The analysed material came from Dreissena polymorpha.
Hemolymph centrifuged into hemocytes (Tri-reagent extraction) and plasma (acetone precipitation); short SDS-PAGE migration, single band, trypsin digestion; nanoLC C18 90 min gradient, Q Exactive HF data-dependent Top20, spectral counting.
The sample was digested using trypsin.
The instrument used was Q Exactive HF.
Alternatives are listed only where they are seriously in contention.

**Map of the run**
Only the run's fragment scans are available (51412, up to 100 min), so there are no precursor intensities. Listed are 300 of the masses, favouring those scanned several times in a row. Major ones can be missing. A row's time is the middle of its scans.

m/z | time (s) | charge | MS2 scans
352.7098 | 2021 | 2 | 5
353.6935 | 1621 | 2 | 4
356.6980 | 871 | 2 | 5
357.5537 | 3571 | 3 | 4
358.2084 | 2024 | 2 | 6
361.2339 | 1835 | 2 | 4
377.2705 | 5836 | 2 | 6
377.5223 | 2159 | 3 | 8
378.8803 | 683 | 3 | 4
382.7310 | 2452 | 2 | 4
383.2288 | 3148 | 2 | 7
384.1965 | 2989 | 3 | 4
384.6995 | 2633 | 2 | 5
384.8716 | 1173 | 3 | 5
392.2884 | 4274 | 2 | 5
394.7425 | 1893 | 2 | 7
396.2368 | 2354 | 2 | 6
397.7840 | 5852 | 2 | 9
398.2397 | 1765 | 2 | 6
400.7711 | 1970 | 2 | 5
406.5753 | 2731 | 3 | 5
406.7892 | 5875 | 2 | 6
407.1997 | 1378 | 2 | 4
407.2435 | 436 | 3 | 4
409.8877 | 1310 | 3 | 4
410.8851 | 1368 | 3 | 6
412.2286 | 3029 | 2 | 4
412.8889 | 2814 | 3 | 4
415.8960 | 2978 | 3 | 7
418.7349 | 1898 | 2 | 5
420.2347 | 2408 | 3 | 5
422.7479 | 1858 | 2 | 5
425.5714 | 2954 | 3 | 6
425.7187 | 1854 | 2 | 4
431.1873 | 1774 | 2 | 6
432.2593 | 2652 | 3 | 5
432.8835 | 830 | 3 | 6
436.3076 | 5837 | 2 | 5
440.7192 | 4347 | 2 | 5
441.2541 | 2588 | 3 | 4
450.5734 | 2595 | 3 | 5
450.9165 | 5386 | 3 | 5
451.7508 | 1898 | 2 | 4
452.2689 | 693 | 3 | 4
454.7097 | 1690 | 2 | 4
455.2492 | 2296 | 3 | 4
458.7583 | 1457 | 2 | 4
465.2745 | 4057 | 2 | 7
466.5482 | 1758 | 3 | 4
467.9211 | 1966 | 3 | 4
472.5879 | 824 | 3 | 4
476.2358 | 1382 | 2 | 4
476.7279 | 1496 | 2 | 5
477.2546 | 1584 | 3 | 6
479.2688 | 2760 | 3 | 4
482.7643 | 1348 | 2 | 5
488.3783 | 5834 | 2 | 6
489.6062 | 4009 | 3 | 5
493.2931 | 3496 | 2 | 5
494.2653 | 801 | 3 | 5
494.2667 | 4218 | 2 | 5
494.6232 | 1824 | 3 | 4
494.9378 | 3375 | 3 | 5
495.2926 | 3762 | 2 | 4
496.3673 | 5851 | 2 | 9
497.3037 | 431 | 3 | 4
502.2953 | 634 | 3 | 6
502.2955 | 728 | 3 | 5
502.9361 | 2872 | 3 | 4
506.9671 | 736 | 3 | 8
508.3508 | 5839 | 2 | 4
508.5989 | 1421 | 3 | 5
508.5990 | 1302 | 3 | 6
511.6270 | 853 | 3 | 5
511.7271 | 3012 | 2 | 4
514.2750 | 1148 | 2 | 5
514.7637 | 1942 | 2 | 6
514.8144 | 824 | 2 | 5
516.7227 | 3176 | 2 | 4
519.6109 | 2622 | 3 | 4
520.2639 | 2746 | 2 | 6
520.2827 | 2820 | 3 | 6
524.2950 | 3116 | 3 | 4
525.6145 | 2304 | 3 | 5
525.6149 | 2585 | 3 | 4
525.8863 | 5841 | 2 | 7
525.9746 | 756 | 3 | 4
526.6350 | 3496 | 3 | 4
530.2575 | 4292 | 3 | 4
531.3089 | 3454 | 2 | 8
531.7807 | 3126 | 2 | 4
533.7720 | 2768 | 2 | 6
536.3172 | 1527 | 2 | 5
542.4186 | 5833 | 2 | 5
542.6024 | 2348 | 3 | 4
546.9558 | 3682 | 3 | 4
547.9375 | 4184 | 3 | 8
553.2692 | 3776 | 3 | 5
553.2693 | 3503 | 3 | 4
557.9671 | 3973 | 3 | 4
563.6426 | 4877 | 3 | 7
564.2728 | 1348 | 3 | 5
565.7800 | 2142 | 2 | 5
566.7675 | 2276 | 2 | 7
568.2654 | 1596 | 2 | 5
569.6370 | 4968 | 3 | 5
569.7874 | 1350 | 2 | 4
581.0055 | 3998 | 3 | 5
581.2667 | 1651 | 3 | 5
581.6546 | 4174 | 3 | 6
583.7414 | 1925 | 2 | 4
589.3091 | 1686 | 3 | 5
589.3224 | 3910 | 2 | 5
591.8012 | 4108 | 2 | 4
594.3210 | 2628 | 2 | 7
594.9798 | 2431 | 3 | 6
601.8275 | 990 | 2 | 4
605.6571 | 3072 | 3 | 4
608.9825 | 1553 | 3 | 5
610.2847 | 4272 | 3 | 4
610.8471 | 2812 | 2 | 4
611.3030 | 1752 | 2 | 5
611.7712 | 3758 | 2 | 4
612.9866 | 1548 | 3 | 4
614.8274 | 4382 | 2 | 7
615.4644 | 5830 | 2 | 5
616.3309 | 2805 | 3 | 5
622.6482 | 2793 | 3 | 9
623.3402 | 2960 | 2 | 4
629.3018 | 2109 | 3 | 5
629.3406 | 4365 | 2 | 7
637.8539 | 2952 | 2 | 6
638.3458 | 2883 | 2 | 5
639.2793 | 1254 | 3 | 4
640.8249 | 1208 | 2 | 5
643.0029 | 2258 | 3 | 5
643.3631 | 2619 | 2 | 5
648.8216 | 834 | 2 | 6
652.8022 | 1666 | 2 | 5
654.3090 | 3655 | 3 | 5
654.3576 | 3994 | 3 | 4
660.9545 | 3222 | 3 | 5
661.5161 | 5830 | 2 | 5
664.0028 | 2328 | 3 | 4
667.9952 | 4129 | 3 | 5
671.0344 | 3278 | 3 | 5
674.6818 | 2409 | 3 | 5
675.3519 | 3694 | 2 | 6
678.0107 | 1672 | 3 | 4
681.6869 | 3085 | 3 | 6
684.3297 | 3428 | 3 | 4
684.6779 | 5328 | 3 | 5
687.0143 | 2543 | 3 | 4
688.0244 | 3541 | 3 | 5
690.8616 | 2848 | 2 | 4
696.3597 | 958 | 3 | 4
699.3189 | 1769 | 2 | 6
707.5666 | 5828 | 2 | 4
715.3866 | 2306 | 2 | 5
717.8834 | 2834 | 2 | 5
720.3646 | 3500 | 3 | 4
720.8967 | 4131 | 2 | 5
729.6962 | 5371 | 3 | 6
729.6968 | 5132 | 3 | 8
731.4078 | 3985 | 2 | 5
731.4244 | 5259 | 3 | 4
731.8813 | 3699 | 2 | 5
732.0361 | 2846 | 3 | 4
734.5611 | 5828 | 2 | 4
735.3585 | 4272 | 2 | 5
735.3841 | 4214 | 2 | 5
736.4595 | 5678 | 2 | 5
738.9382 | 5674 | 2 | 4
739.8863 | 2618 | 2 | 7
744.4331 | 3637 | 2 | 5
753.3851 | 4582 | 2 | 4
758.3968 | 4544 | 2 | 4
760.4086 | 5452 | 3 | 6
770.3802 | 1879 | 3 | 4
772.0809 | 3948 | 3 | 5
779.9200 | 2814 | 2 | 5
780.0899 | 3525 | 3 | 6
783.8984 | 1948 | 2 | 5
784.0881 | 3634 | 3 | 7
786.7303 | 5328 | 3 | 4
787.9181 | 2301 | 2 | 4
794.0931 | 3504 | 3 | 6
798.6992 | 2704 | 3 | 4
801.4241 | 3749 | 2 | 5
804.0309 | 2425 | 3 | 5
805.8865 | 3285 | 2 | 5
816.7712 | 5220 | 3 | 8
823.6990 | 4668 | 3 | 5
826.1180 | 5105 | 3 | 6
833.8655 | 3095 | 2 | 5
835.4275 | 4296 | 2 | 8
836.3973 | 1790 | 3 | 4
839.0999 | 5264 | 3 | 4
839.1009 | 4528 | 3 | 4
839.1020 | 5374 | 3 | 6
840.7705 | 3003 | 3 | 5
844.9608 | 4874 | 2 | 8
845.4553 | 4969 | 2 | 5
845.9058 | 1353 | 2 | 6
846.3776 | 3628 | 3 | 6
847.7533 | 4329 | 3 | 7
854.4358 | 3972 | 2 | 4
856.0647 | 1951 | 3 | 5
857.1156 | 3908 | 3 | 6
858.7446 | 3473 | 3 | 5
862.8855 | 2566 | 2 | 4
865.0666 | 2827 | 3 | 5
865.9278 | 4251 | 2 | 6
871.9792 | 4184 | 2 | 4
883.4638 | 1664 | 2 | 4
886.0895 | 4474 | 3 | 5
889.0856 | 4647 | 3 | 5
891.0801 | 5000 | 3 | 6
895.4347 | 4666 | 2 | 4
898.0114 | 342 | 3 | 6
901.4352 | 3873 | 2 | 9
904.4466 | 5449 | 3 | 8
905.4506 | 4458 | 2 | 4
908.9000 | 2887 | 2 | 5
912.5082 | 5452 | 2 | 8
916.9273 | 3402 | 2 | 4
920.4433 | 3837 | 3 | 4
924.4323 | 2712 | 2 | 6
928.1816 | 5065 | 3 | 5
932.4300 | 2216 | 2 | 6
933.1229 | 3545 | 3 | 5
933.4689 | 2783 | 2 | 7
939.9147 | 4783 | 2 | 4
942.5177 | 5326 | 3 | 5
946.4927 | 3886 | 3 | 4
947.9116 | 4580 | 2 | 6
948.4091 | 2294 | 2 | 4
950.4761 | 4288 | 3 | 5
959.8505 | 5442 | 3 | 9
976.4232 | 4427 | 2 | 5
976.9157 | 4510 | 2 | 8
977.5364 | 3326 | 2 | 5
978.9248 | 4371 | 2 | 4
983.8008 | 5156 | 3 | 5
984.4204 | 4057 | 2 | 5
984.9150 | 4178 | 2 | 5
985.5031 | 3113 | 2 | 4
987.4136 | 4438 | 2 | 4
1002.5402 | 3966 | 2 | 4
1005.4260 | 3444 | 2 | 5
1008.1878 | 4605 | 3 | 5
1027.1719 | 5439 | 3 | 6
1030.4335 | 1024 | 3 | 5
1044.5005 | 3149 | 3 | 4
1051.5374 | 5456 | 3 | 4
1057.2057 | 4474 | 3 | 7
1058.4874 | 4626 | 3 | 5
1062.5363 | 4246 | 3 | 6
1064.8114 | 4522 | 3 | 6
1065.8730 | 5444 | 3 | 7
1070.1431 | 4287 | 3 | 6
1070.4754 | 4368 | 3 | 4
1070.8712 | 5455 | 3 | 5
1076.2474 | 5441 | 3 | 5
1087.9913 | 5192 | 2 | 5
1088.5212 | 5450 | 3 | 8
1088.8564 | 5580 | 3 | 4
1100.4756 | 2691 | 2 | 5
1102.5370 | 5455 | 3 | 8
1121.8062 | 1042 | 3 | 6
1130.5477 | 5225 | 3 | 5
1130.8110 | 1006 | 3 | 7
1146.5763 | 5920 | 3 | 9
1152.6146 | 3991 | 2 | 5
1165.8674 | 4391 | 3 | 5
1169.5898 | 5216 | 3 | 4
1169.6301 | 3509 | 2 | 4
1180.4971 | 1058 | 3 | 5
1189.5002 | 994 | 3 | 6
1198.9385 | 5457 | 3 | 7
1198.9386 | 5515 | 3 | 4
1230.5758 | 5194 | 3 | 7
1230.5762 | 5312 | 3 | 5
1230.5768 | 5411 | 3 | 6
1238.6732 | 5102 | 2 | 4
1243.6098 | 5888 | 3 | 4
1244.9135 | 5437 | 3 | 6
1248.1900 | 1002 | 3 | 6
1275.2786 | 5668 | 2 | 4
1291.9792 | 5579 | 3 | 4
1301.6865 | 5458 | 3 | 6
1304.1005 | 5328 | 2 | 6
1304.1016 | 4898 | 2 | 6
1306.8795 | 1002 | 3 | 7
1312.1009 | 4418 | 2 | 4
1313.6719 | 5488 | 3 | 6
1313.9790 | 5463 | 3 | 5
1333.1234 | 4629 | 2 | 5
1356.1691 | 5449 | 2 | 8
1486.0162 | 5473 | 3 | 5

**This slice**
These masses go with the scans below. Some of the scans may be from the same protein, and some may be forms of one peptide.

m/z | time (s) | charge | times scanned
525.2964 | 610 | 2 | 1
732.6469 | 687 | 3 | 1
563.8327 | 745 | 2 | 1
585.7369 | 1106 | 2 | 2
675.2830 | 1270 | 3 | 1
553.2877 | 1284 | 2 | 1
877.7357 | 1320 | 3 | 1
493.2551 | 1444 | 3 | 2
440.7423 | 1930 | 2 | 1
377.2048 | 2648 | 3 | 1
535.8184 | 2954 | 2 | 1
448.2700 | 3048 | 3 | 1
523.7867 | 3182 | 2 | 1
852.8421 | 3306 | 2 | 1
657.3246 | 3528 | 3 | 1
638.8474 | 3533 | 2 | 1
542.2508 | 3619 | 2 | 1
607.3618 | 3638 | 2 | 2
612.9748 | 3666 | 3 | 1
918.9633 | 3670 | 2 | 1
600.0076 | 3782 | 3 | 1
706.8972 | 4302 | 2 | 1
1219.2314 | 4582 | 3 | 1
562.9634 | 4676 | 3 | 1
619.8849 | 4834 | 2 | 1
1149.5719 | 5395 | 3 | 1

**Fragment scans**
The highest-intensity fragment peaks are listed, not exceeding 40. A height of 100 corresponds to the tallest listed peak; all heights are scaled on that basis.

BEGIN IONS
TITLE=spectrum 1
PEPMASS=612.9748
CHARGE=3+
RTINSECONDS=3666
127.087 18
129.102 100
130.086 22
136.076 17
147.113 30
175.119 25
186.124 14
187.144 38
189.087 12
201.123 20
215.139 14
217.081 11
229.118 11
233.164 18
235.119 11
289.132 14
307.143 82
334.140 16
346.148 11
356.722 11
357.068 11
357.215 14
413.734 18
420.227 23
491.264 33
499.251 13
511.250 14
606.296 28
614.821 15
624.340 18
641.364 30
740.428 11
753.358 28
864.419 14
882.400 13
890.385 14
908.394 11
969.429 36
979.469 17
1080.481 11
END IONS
Peak identities: 147.113 y(1), 307.143 y(2), 420.227 y(3), 491.264 y(4), 606.296 y(5), 753.358 y(6), 882.400 y(7), 969.429 y(8), 357.215 b(3), 641.364 b(6), 740.428 b(7), 129.102 y(1)-H2O, 130.086 y(1)-NH3, 289.132 y(2)-H2O, 624.340 b(6)-NH3, 189.087 SE-CO internal, 201.123 DL-CO internal, 217.081 SE internal, 229.118 DL internal, 334.140 FDA internal
Proposed sequence: IKDLGNVQSEFDALC[Carbamidomethyl]K
Chance of being right: 0.99
Source protein: Eukaryotic translation initiation factor 3 subunit C (DPMN_006469, A0A9D4MRZ6)

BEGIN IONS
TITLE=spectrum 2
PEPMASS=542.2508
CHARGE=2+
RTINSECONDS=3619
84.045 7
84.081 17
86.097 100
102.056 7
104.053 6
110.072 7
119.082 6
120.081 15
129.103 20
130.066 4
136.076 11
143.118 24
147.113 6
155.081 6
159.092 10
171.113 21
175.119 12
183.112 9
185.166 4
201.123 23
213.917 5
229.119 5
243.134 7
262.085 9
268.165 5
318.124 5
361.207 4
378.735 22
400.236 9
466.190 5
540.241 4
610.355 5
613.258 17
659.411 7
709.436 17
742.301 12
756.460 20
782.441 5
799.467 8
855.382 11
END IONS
Peak identities: 175.119 y(1), 466.190 y(3), 613.258 y(4), 742.301 y(5), 855.382 y(6), 229.119 b(2), 318.124 y(2)-NH3, 102.056 a(1), 201.123 a(2), 243.134 LE internal, 84.045 immonium E-H2O, 86.097 immonium L/I, 104.053 immonium M, 120.081 immonium F
Proposed sequence: EVLEFMC[Carbamidomethyl]R
Chance of being right: 0.99
Source protein: N-alpha-acetyltransferase 15, NatA auxiliary subunit (DPMN_159697, A0A9D4IN35)

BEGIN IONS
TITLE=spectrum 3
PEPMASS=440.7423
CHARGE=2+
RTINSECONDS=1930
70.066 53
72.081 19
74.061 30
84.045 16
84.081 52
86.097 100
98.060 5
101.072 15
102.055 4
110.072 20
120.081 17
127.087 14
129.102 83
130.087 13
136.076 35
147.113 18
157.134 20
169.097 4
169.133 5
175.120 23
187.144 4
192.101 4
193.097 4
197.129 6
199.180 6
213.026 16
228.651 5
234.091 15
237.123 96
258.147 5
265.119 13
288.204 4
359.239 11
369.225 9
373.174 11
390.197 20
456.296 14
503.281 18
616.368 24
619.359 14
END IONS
Peak identities: 147.113 y(1), 390.197 y(3), 503.281 y(4), 616.368 y(5), 265.119 b(2), 129.102 y(1)-H2O, 130.087 y(1)-NH3, 258.147 y(2)-H2O, 373.174 y(3)-NH3, 74.061 a(1), 237.123 a(2), 84.045 immonium E-H2O, 84.081 immonium K-NH3, 86.097 immonium L/I, 102.055 immonium E, 136.076 immonium Y
Proposed sequence: TYIINEK
Chance of being right: 0.95
Source protein: Eukaryotic translation initiation factor 3 subunit C (DPMN_006469, A0A9D4MRZ6)

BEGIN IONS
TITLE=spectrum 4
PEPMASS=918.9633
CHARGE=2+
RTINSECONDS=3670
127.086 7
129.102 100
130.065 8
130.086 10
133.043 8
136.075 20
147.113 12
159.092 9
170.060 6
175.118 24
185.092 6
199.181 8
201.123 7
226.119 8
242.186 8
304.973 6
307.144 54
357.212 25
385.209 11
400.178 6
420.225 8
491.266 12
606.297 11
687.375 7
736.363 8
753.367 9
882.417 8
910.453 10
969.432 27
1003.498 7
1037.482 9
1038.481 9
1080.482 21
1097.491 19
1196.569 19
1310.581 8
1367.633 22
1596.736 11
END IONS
The same neutral mass as scan 1, in a different charge state and at about the same time. The peaks in common include that scan's y(1), y(2), y(3), y(4), y(5), y(6), y(7) and y(8).
Peak identities: 147.113 y(1), 307.144 y(2), 420.225 y(3), 491.266 y(4), 606.297 y(5), 753.367 y(6), 882.417 y(7), 969.432 y(8), 1097.491 y(9), 1196.569 y(10), 1310.581 y(11), 1367.633 y(12), 242.186 b(2), 357.212 b(3), 129.102 y(1)-H2O, 130.086 y(1)-NH3, 1080.482 y(9)-NH3, 910.453 prec-NH3++, 133.043 immonium C(cam)
Proposed sequence: IKDLGNVQSEFDALC[Carbamidomethyl]K
Chance of being right: 0.99
Source protein: Eukaryotic translation initiation factor 3 subunit C (DPMN_006469, A0A9D4MRZ6)

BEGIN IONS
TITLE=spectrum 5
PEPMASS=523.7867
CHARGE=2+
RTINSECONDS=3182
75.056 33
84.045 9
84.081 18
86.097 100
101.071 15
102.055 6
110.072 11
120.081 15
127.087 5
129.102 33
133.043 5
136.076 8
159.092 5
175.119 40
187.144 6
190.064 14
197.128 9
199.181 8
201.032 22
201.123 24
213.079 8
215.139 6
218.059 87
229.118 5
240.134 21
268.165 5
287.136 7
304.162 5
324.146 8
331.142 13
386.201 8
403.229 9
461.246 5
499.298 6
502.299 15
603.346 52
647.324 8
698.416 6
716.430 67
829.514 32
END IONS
Peak identities: 175.119 y(1), 304.162 y(2), 403.229 y(3), 502.299 y(4), 603.346 y(5), 716.430 y(6), 829.514 y(7), 218.059 b(2), 331.142 b(3), 287.136 y(2)-NH3, 386.201 y(3)-NH3, 698.416 y(6)-H2O, 190.064 a(2), 187.144 LT-CO internal, 197.128 LT-H2O internal, 201.123 TV internal, 215.139 LT internal, 229.118 VE internal, 84.045 immonium E-H2O, 86.097 immonium L/I, 102.055 immonium E, 133.043 immonium C(cam)
Proposed sequence: GC[Carbamidomethyl]ILTVVER
Chance of being right: 0.99
Source protein: Eukaryotic translation initiation factor 3 subunit C (DPMN_006469, A0A9D4MRZ6)

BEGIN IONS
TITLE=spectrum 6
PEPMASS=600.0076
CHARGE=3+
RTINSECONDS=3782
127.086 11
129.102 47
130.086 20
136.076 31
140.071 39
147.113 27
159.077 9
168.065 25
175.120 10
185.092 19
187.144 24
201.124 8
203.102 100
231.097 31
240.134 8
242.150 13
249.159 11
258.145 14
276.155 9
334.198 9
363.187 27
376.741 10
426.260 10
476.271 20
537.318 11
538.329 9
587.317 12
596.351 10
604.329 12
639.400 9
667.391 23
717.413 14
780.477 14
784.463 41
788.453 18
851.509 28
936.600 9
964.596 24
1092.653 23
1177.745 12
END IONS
Peak identities: 147.113 y(1), 276.155 y(2), 363.187 y(3), 476.271 y(4), 604.329 y(5), 717.413 y(6), 788.453 y(7), 784.463 y(14)++, 231.097 b(2), 129.102 y(1)-H2O, 130.086 y(1)-NH3, 258.145 y(2)-H2O, 203.102 a(2), 201.124 LS internal, 242.150 LQ internal, 596.351 PTRLQ internal, 667.391 PTRLQA internal
Proposed sequence: TEPTRLQALALQLSEK
Chance of being right: 0.99
Source protein: Eukaryotic translation initiation factor 3 subunit C (DPMN_006469, A0A9D4MRZ6)

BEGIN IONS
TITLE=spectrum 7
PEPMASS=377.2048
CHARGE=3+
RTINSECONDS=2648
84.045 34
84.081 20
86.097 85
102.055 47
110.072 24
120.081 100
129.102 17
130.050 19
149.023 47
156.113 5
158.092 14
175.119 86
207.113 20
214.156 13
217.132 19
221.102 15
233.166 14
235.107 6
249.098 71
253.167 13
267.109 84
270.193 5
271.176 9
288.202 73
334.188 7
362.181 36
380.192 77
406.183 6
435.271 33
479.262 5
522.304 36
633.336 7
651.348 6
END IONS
Peak identities: 175.119 y(1), 288.202 y(2), 435.271 y(3), 522.304 y(4), 651.348 y(5), 334.188 y(8)+++, 267.109 b(2), 380.192 b(3), 479.262 b(4), 158.092 y(1)-NH3, 270.193 y(2)-H2O, 271.176 y(2)-NH3, 633.336 y(5)-H2O, 249.098 b(2)-H2O, 362.181 b(3)-H2O, 102.055 a(1), 207.113 SF-CO internal, 235.107 SF internal, 84.045 immonium E-H2O, 86.097 immonium L/I, 110.072 immonium H, 120.081 immonium F
Proposed sequence: EHIVESFIR
Chance of being right: 0.99
Source protein: PH domain-containing protein (DPMN_015267, A0A9D4S5E9)

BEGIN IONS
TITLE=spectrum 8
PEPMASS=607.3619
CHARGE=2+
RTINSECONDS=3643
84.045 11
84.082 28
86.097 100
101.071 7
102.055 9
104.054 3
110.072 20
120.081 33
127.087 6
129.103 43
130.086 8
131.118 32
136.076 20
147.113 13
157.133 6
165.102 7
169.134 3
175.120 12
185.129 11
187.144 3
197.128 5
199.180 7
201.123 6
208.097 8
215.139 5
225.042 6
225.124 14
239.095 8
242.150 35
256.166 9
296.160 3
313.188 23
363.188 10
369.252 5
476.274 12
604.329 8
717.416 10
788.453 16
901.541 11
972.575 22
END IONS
Compared with scan 6, this peptide measures about 584.29 Da lighter. Recurring here: scan 6's y(1), y(3), y(4), y(5), y(6) and y(7).
Peak identities: 147.113 y(1), 363.188 y(3), 476.274 y(4), 604.329 y(5), 717.416 y(6), 788.453 y(7), 901.541 y(8), 972.575 y(9), 242.150 b(2), 313.188 b(3), 129.103 y(1)-H2O, 130.086 y(1)-NH3, 225.124 b(2)-NH3, 296.160 b(3)-NH3, 157.133 AL-CO internal, 185.129 AL internal, 201.123 LS internal, 256.166 ALA internal, 369.252 ALAL internal, 84.045 immonium E-H2O, 84.082 immonium K-NH3, 86.097 immonium L/I, 101.071 immonium Q, 102.055 immonium E
Proposed sequence: LQALALQLSEK
Chance of being right: 0.99
Source protein: Eukaryotic translation initiation factor 3 subunit C (DPMN_006469, A0A9D4MRZ6)

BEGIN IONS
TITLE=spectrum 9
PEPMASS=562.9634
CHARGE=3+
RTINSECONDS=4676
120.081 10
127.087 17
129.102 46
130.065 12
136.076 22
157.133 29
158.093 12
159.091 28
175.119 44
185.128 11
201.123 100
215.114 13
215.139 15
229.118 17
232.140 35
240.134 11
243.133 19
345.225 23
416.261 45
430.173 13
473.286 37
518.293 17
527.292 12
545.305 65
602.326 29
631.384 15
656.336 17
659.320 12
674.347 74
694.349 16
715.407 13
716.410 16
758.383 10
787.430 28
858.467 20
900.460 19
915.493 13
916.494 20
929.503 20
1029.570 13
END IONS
Peak identities: 175.119 y(1), 232.140 y(2), 345.225 y(3), 416.261 y(4), 545.305 y(5), 674.347 y(6), 787.430 y(7), 858.467 y(8), 929.503 y(9), 659.320 b(5), 758.383 b(6), 900.460 b(8), 158.093 y(1)-NH3, 215.114 y(2)-NH3, 527.292 y(5)-H2O, 656.336 y(6)-H2O, 157.133 AL-CO internal, 185.128 AL internal, 215.139 LE-CO internal, 243.133 LE internal, 430.173 NEW internal, 159.091 immonium W
Proposed sequence: TKNEWVAALEEAIGR
Chance of being right: 0.98
Source protein: PH domain-containing protein (DPMN_015267, A0A9D4S5E9)

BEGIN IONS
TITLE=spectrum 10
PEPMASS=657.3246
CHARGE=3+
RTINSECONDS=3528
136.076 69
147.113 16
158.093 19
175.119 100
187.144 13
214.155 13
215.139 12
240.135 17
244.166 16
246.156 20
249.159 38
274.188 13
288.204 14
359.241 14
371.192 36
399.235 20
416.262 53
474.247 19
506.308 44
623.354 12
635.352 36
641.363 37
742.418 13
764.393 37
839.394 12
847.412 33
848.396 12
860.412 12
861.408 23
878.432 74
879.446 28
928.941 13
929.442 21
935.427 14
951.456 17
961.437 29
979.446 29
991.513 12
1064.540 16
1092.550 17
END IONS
Peak identities: 175.119 y(1), 246.156 y(2), 359.241 y(3), 506.308 y(4), 635.352 y(5), 764.393 y(6), 878.432 y(7), 991.513 y(8), 847.412 y(15)++, 928.941 y(16)++, 979.446 b(9), 158.093 y(1)-NH3, 861.408 y(7)-NH3, 961.437 b(9)-H2O, 249.159 a(2), 951.456 a(9), 187.144 TL-CO internal, 215.139 TL internal, 136.076 immonium Y, 929.442 y(16)++ isotope
Proposed sequence: LYGDRDASTLNEEFLAR
Chance of being right: 0.99
Source protein: N-alpha-acetyltransferase 15, NatA auxiliary subunit (DPMN_159697, A0A9D4IN35)

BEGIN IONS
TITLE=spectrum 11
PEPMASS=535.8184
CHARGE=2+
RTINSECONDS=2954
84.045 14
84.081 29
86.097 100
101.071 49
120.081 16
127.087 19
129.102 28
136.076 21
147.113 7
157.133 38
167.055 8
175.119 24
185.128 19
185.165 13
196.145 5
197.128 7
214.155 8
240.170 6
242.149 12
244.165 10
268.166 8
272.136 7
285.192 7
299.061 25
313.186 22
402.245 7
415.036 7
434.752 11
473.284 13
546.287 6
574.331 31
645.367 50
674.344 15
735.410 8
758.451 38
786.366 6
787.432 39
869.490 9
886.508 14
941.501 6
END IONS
Peak identities: 175.119 y(1), 402.245 y(3), 473.284 y(4), 574.331 y(5), 645.367 y(6), 758.451 y(7), 886.508 y(8), 185.128 b(2), 313.186 b(3), 272.136 y(2)-NH3, 869.490 y(8)-NH3, 434.752 y(8)-H2O++, 157.133 a(2), 285.192 a(3), 214.155 LQ-CO internal, 242.149 LQ internal, 84.045 immonium Q-NH3, 86.097 immonium L/I, 101.071 immonium Q
Proposed sequence: ALQLATAINR
Chance of being right: 0.99
Source protein: N-alpha-acetyltransferase 15, NatA auxiliary subunit (DPMN_159697, A0A9D4IN35)

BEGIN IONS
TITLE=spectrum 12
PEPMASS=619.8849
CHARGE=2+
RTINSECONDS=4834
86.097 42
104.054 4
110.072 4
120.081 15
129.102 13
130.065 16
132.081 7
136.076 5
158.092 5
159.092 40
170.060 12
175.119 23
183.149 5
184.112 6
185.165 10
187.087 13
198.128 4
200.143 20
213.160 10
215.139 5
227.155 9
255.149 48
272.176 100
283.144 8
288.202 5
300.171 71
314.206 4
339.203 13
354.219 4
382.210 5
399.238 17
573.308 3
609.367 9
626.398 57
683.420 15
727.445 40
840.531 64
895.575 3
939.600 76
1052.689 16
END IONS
Peak identities: 175.119 y(1), 288.202 y(2), 626.398 y(5), 727.445 y(6), 840.531 y(7), 939.600 y(8), 1052.689 y(9), 300.171 b(2), 399.238 b(3), 158.092 y(1)-NH3, 609.367 y(5)-NH3, 272.176 a(2), 185.165 LV-CO internal, 213.160 LV internal, 215.139 LT internal, 314.206 VLT internal, 339.203 PIQ internal, 86.097 immonium L/I, 159.092 immonium W
Proposed sequence: WLVLTPIQLR
Chance of being right: 0.99
Source protein: PH domain-containing protein (DPMN_015267, A0A9D4S5E9)

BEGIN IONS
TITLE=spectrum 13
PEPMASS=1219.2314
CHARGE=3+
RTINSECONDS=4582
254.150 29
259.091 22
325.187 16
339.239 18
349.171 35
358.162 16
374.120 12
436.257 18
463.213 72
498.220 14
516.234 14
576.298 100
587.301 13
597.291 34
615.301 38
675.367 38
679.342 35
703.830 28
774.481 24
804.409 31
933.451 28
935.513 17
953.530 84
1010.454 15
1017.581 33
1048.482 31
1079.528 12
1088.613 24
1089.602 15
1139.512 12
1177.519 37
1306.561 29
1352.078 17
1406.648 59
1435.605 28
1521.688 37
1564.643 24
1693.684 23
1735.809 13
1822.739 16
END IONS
Peak identities: 349.171 y(3), 463.213 y(4), 576.298 y(5), 675.367 y(6), 804.409 y(7), 933.451 y(8), 1048.482 y(9), 1177.519 y(10), 1306.561 y(11), 1435.605 y(12), 1564.643 y(13), 1693.684 y(14), 1822.739 y(15), 1352.078 y(24)++, 516.234 b(5), 615.301 b(6), 953.530 b(9), 254.150 b(3)-H2O, 498.220 b(5)-H2O, 597.291 b(6)-H2O, 935.513 b(9)-H2O, 587.301 a(6), 259.091 EE internal, 339.239 PKL internal, 358.162 IED internal, 374.120 EED internal, 436.257 PPLQ internal
Proposed sequence: GTIEDVPKLPPLQGADAMEEEEEEDEEVLNDSK
Chance of being right: 0.99
Source protein: Uncharacterized protein (DPMN_010682, A0A9D4N0C4)

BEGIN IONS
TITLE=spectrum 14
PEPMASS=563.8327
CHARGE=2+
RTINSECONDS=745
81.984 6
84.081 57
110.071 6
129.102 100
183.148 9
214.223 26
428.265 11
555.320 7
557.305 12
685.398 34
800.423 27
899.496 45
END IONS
Peak identities: 428.265 y(4), 557.305 y(5), 685.398 y(6), 800.423 y(7), 899.496 y(8), 555.320 prec-NH3++, 84.081 immonium K-NH3
Proposed sequence: KVVDKEGVPR
Chance of being right: 0.99
Source protein: Eukaryotic translation initiation factor 3 subunit C (DPMN_006469, A0A9D4MRZ6)

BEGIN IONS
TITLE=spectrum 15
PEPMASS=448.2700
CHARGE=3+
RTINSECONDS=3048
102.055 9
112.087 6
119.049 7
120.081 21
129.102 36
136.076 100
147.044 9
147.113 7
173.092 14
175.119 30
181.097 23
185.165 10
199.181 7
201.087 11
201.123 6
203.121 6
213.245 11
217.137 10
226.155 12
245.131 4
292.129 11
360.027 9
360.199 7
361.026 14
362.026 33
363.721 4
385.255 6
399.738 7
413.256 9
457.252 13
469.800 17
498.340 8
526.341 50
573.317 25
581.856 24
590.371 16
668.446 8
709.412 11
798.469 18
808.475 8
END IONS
Peak identities: 175.119 y(1), 360.199 y(3), 457.252 y(4), 363.721 y(6)++, 413.256 y(7)++, 469.800 y(8)++, 526.341 y(9)++, 590.371 y(10)++, 292.129 b(2), 709.412 y(6)-NH3, 808.475 y(7)-NH3, 581.856 y(10)-NH3++, 112.087 immonium R-NH3, 136.076 immonium Y
Proposed sequence: YQLLVLRPGQR
Chance of being right: 0.99
Source protein: N-alpha-acetyltransferase 15, NatA auxiliary subunit (DPMN_159697, A0A9D4IN35)

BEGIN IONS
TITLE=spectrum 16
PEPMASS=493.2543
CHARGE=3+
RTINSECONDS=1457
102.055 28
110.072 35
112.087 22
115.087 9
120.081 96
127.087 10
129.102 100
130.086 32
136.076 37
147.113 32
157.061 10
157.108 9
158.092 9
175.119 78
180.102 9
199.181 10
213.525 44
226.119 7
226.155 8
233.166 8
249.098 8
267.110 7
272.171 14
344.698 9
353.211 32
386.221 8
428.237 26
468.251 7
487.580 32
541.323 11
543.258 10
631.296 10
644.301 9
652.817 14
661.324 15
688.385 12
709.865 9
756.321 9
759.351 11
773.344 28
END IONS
Peak identities: 175.119 y(1), 353.211 y(5)++, 468.251 y(7)++, 661.324 y(10)++, 543.258 b(4), 644.301 b(5), 773.344 b(6), 157.108 y(1)-H2O, 158.092 y(1)-NH3, 428.237 y(3)-NH3, 541.323 y(4)-NH3, 688.385 y(5)-NH3, 344.698 y(5)-NH3++, 652.817 y(10)-NH3++, 756.321 b(6)-NH3, 386.221 a(3), 487.580 prec-NH3+++, 102.055 immonium E, 112.087 immonium R-NH3, 120.081 immonium F
Proposed sequence: RQEETEFLNRR
Chance of being right: 0.99
Source protein: PH domain-containing protein (DPMN_015267, A0A9D4S5E9)

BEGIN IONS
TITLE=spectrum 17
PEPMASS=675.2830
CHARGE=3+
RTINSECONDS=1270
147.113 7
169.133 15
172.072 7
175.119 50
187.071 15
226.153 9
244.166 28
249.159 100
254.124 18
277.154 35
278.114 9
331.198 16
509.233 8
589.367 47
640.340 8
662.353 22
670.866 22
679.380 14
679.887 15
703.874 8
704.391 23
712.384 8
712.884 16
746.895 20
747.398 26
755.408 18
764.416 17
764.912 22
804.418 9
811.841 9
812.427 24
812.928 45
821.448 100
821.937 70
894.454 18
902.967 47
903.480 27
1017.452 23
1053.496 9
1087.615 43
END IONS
Peak identities: 147.113 y(1), 244.166 y(2), 331.198 y(3), 1017.452 y(9), 509.233 y(9)++, 811.841 y(14)++, 172.072 b(3), 226.153 y(2)-H2O
Proposed sequence: GGGETSDHEHPVDMEDSPK
Chance of being right: 0.90
Source protein: PH domain-containing protein (DPMN_015267, A0A9D4S5E9)

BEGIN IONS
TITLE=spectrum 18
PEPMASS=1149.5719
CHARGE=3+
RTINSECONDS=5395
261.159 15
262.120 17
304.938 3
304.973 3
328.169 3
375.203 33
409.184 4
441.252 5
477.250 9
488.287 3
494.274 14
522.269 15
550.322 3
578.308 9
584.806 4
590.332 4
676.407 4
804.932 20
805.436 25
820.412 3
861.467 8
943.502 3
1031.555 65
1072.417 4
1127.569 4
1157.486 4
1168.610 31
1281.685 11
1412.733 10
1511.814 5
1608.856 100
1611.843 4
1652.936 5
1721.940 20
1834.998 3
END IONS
Peak identities: 676.407 y(6), 1031.555 y(9), 1168.610 y(10), 584.806 y(10)++, 1281.685 y(11), 1412.733 y(12), 1511.814 y(13), 1608.856 y(14), 804.932 y(14)++, 1721.940 y(15), 861.467 y(15)++, 1834.998 y(16), 261.159 b(2), 375.203 b(3), 522.269 b(4), 494.274 a(4), 262.120 FN internal, 328.169 PVM internal, 409.184 FNF internal, 441.252 IPVM internal, 578.308 PVMLH internal, 805.436 y(14)++ isotope
Proposed sequence: LFNFLSETDDNEDAIIPVMLHPEEAALVFR isolated at M+1
Chance of being right: 0.85
Runners-up: anything else (0.15)
Source protein: PH domain-containing protein (DPMN_015267, A0A9D4S5E9)

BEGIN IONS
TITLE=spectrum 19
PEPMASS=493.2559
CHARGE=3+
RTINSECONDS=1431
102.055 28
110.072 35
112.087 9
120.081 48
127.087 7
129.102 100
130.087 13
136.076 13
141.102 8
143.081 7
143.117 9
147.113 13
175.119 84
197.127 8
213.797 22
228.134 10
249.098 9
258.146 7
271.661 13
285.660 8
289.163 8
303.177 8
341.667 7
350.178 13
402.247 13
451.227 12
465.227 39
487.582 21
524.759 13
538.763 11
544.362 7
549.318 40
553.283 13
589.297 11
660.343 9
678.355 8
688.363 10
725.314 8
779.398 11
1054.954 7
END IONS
Peak identities: 175.119 y(1), 289.163 y(2), 402.247 y(3), 549.318 y(4), 678.355 y(5), 779.398 y(6), 285.660 b(4)++, 350.178 b(5)++, 465.227 b(7)++, 538.763 b(8)++, 660.343 y(5)-H2O, 553.283 b(4)-NH3, 341.667 b(5)-NH3++, 487.582 prec-NH3+++, 228.134 LN internal, 102.055 immonium E, 112.087 immonium R-NH3, 120.081 immonium F
Proposed sequence: RRQEETEFLNR
Chance of being right: 0.99
Source protein: PH domain-containing protein (DPMN_015267, A0A9D4S5E9)

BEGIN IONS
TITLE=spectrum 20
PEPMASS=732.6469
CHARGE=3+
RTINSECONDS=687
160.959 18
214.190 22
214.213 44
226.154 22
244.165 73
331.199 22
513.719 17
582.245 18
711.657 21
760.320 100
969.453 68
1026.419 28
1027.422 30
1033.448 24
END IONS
Peak identities: 244.165 y(2), 331.199 y(3), 1033.448 y(9), 760.320 b(8), 1026.419 b(10), 513.719 b(10)++, 582.245 b(11)++, 226.154 y(2)-H2O, 969.453 y(9)-CH4SO, 1027.422 b(10) isotope
Proposed sequence: RGGGETSDHEHPVDM[Oxidation]EDSPK
Chance of being right: 0.90
Source protein: PH domain-containing protein (DPMN_015267, A0A9D4S5E9)

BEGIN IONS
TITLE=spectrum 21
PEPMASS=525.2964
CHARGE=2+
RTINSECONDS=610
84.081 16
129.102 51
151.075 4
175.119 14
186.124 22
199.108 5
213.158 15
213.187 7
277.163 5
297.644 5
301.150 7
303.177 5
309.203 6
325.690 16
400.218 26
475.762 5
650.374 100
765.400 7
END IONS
Peak identities: 175.119 y(1), 303.177 y(2), 277.163 y(4)++, 650.374 y(5), 325.690 y(5)++, 765.400 y(6), 475.762 y(8)++, 400.218 b(4), 129.102 a(2), 186.124 GK internal, 301.150 GKD internal, 84.081 immonium K-NH3
Proposed sequence: VGKDPHIQR
Chance of being right: 0.99
Source protein: PH domain-containing protein (DPMN_015267, A0A9D4S5E9)

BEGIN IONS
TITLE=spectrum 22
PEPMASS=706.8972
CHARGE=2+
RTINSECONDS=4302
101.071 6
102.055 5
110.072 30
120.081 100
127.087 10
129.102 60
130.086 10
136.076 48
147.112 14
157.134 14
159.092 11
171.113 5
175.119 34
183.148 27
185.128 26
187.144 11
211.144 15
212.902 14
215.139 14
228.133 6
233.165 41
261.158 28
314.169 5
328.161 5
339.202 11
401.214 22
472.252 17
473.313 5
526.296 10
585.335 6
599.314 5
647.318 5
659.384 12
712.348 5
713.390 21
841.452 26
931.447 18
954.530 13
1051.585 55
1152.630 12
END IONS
Peak identities: 175.119 y(1), 401.214 y(3), 472.252 y(4), 585.335 y(5), 713.390 y(6), 841.452 y(7), 954.530 y(8), 1051.585 y(9), 526.296 y(9)++, 1152.630 y(10), 261.158 b(2), 233.165 a(2), 157.134 LA-CO internal, 183.148 PL-CO internal, 185.128 LA internal, 187.144 LT-CO internal, 211.144 PL internal, 215.139 LT internal, 339.202 PLQ internal, 101.071 immonium Q, 102.055 immonium E, 120.081 immonium F
Proposed sequence: FLTPLQQLAPER
Chance of being right: 0.99
Source protein: N-alpha-acetyltransferase 15, NatA auxiliary subunit (DPMN_159697, A0A9D4IN35)

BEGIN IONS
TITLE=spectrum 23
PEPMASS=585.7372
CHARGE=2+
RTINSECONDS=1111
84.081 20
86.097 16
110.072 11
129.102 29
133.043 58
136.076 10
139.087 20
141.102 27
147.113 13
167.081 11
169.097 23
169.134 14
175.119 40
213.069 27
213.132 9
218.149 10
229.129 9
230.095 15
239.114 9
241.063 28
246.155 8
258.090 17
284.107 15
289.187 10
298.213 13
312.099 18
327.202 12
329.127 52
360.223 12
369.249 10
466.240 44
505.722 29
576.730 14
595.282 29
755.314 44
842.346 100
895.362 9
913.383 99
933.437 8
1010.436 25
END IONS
Peak identities: 175.119 y(1), 246.155 y(2), 466.240 y(4), 595.282 y(5), 755.314 y(6), 842.346 y(7), 913.383 y(8), 1010.436 y(9), 505.722 y(9)++, 258.090 b(2), 329.127 b(3), 229.129 y(2)-NH3, 133.043 a(1), 230.095 a(2), 576.730 prec-H2O++, 141.102 PA-CO internal, 169.097 PA internal, 136.076 immonium Y
Proposed sequence: C[Carbamidomethyl]PASC[Carbamidomethyl]EGYAR
Chance of being right: 0.75
Runners-up: anything else (0.25)

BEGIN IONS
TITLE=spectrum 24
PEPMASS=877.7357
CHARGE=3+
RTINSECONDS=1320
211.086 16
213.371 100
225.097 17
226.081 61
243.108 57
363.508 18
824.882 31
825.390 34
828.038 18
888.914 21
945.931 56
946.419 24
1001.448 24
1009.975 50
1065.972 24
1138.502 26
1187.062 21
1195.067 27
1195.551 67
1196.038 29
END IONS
Peak identities: 824.882 y(13)++, 888.914 y(14)++, 945.931 y(15)++, 1009.975 y(16)++, 1195.067 y(19)++, 243.108 b(2), 1001.448 y(16)-NH3++, 225.097 b(2)-H2O, 226.081 b(2)-NH3, 825.390 y(13)++ isotope
Proposed sequence: NQNQQQNQGGYQQNQQNWNRR
Chance of being right: 0.90
Source protein: Eukaryotic translation initiation factor 3 subunit C (DPMN_006469, A0A9D4MRZ6)

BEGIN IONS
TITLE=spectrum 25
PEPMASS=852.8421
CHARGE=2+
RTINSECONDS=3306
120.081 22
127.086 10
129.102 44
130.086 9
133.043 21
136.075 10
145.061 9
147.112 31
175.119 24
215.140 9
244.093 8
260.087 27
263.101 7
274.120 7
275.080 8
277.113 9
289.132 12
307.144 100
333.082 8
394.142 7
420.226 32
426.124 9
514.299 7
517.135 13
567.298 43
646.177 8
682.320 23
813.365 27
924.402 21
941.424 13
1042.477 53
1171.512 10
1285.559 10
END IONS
Peak identities: 147.112 y(1), 307.144 y(2), 420.226 y(3), 567.298 y(4), 682.320 y(5), 813.365 y(6), 941.424 y(7), 1042.477 y(8), 1171.512 y(9), 1285.559 y(10), 145.061 b(2), 260.087 b(3), 129.102 y(1)-H2O, 130.086 y(1)-NH3, 289.132 y(2)-H2O, 924.402 y(7)-NH3, 517.135 b(5)-NH3, 646.177 b(6)-NH3, 244.093 NE internal, 263.101 DF internal, 274.120 LC[Carbamidomethyl] internal, 275.080 C[Carbamidomethyl]N internal, 394.142 MDF internal, 120.081 immonium F, 133.043 immonium C(cam)
Proposed sequence: SGDC[Carbamidomethyl]NETQMDFLC[Carbamidomethyl]K
Chance of being right: 0.90
Source protein: Eukaryotic translation initiation factor 3 subunit C (DPMN_006469, A0A9D4MRZ6)

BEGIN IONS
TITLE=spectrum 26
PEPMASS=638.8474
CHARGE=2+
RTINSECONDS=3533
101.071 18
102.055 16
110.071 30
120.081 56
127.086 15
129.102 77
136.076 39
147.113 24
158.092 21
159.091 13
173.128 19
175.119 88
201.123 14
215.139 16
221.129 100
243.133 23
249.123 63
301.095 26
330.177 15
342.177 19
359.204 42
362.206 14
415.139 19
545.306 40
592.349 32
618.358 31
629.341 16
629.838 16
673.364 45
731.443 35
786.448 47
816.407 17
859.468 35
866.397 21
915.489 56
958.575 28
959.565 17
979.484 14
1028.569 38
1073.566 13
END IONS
Peak identities: 175.119 y(1), 359.204 y(3), 545.306 y(5), 673.364 y(6), 786.448 y(7), 915.489 y(8), 1028.569 y(9), 249.123 b(2), 362.206 b(3), 158.092 y(1)-NH3, 342.177 y(3)-NH3, 221.129 a(2), 629.838 prec-H2O++, 215.139 IE-CO internal, 243.133 IE internal, 101.071 immonium Q, 102.055 immonium E, 120.081 immonium F
Proposed sequence: TFIELQSVPSR
Chance of being right: 0.99
Source protein: BZIP domain-containing protein (DPMN_094976, A0A9D4R410)

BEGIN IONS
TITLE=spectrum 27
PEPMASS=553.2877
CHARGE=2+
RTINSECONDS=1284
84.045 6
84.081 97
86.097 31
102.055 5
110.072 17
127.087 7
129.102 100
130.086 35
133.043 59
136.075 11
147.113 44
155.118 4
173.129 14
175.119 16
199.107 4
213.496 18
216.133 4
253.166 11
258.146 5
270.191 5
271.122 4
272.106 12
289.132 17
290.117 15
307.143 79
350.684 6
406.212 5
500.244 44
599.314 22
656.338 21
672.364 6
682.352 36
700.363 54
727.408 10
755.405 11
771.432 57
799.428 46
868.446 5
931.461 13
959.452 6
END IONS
Peak identities: 147.113 y(1), 307.143 y(2), 406.212 y(3), 270.191 b(2), 500.244 b(4), 599.314 b(5), 700.363 b(6), 350.684 b(6)++, 799.428 b(7), 959.452 b(8), 129.102 y(1)-H2O, 130.086 y(1)-NH3, 289.132 y(2)-H2O, 290.117 y(2)-NH3, 253.166 b(2)-NH3, 682.352 b(6)-H2O, 672.364 a(6), 771.432 a(7), 931.461 a(8), 84.081 immonium K-NH3, 86.097 immonium L/I, 133.043 immonium C(cam)
Proposed sequence: LRDDVTVC[Carbamidomethyl]K
Chance of being right: 0.99
Source protein: Eukaryotic translation initiation factor 3 subunit C (DPMN_006469, A0A9D4MRZ6)

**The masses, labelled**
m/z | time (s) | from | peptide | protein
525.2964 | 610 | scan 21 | VGKDPHIQR | PH domain-containing protein (A0A9D4S5E9)
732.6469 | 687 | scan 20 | RGGGETSDHEHPVDM[Oxidation]EDSPK | PH domain-containing protein (A0A9D4S5E9)
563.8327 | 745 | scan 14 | KVVDKEGVPR | Eukaryotic translation initiation factor 3 subunit C (A0A9D4MRZ6)
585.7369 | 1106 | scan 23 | C[Carbamidomethyl]PASC[Carbamidomethyl]EGYAR (uncertain) | -
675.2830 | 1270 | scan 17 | GGGETSDHEHPVDMEDSPK | PH domain-containing protein (A0A9D4S5E9)
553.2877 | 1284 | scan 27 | LRDDVTVC[Carbamidomethyl]K | Eukaryotic translation initiation factor 3 subunit C (A0A9D4MRZ6)
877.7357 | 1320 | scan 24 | NQNQQQNQGGYQQNQQNWNRR | Eukaryotic translation initiation factor 3 subunit C (A0A9D4MRZ6)
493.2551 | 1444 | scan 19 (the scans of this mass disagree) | RRQEETEFLNR | PH domain-containing protein (A0A9D4S5E9)
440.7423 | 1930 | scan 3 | TYIINEK | Eukaryotic translation initiation factor 3 subunit C (A0A9D4MRZ6)
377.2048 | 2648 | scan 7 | EHIVESFIR | PH domain-containing protein (A0A9D4S5E9)
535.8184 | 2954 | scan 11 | ALQLATAINR | N-alpha-acetyltransferase 15, NatA auxiliary subunit (A0A9D4IN35)
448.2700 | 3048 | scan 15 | YQLLVLRPGQR | N-alpha-acetyltransferase 15, NatA auxiliary subunit (A0A9D4IN35)
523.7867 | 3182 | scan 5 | GC[Carbamidomethyl]ILTVVER | Eukaryotic translation initiation factor 3 subunit C (A0A9D4MRZ6)
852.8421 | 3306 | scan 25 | SGDC[Carbamidomethyl]NETQMDFLC[Carbamidomethyl]K | Eukaryotic translation initiation factor 3 subunit C (A0A9D4MRZ6)
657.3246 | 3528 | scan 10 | LYGDRDASTLNEEFLAR | N-alpha-acetyltransferase 15, NatA auxiliary subunit (A0A9D4IN35)
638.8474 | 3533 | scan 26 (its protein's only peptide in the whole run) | TFIELQSVPSR | BZIP domain-containing protein (A0A9D4R410) (rests on one peptide)
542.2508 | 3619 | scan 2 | EVLEFMC[Carbamidomethyl]R | N-alpha-acetyltransferase 15, NatA auxiliary subunit (A0A9D4IN35)
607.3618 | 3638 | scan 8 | LQALALQLSEK | Eukaryotic translation initiation factor 3 subunit C (A0A9D4MRZ6)
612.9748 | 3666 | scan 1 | IKDLGNVQSEFDALC[Carbamidomethyl]K | Eukaryotic translation initiation factor 3 subunit C (A0A9D4MRZ6)
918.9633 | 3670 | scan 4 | IKDLGNVQSEFDALC[Carbamidomethyl]K | Eukaryotic translation initiation factor 3 subunit C (A0A9D4MRZ6)
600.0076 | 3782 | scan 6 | TEPTRLQALALQLSEK | Eukaryotic translation initiation factor 3 subunit C (A0A9D4MRZ6)
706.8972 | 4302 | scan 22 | FLTPLQQLAPER | N-alpha-acetyltransferase 15, NatA auxiliary subunit (A0A9D4IN35)
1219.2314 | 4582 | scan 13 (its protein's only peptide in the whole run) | GTIEDVPKLPPLQGADAMEEEEEEDEEVLNDSK | Uncharacterized protein (A0A9D4N0C4) (rests on one peptide)
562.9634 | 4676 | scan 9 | TKNEWVAALEEAIGR | PH domain-containing protein (A0A9D4S5E9)
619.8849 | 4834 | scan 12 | WLVLTPIQLR | PH domain-containing protein (A0A9D4S5E9)
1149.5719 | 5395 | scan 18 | LFNFLSETDDNEDAIIPVMLHPEEAALVFR isolated at M+1 | PH domain-containing protein (A0A9D4S5E9)

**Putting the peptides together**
- Scans 1, 3, 4, 5, 6, 8, 14, 24, 25 and 27: 9 peptides of Eukaryotic translation initiation factor 3 subunit C (DPMN_006469, A0A9D4MRZ6). These scans cover residues 122-137, 144-153, 471-479, 502-510, 543-556, 757-763, 850-865 and 889-909 of its 924 residues.
- Scans 2, 10, 11, 15 and 22: 5 peptides of N-alpha-acetyltransferase 15, NatA auxiliary subunit (DPMN_159697, A0A9D4IN35). These scans cover residues 4-14, 524-535, 607-623, 651-660 and 672-679 of its 724 residues.
- Scans 7, 9, 12, 16, 17, 18, 19, 20 and 21: 9 peptides of PH domain-containing protein (DPMN_015267, A0A9D4S5E9). These scans cover residues 10-29, 149-178, 190-198, 262-271, 325-348 and 371-382 of its 398 residues.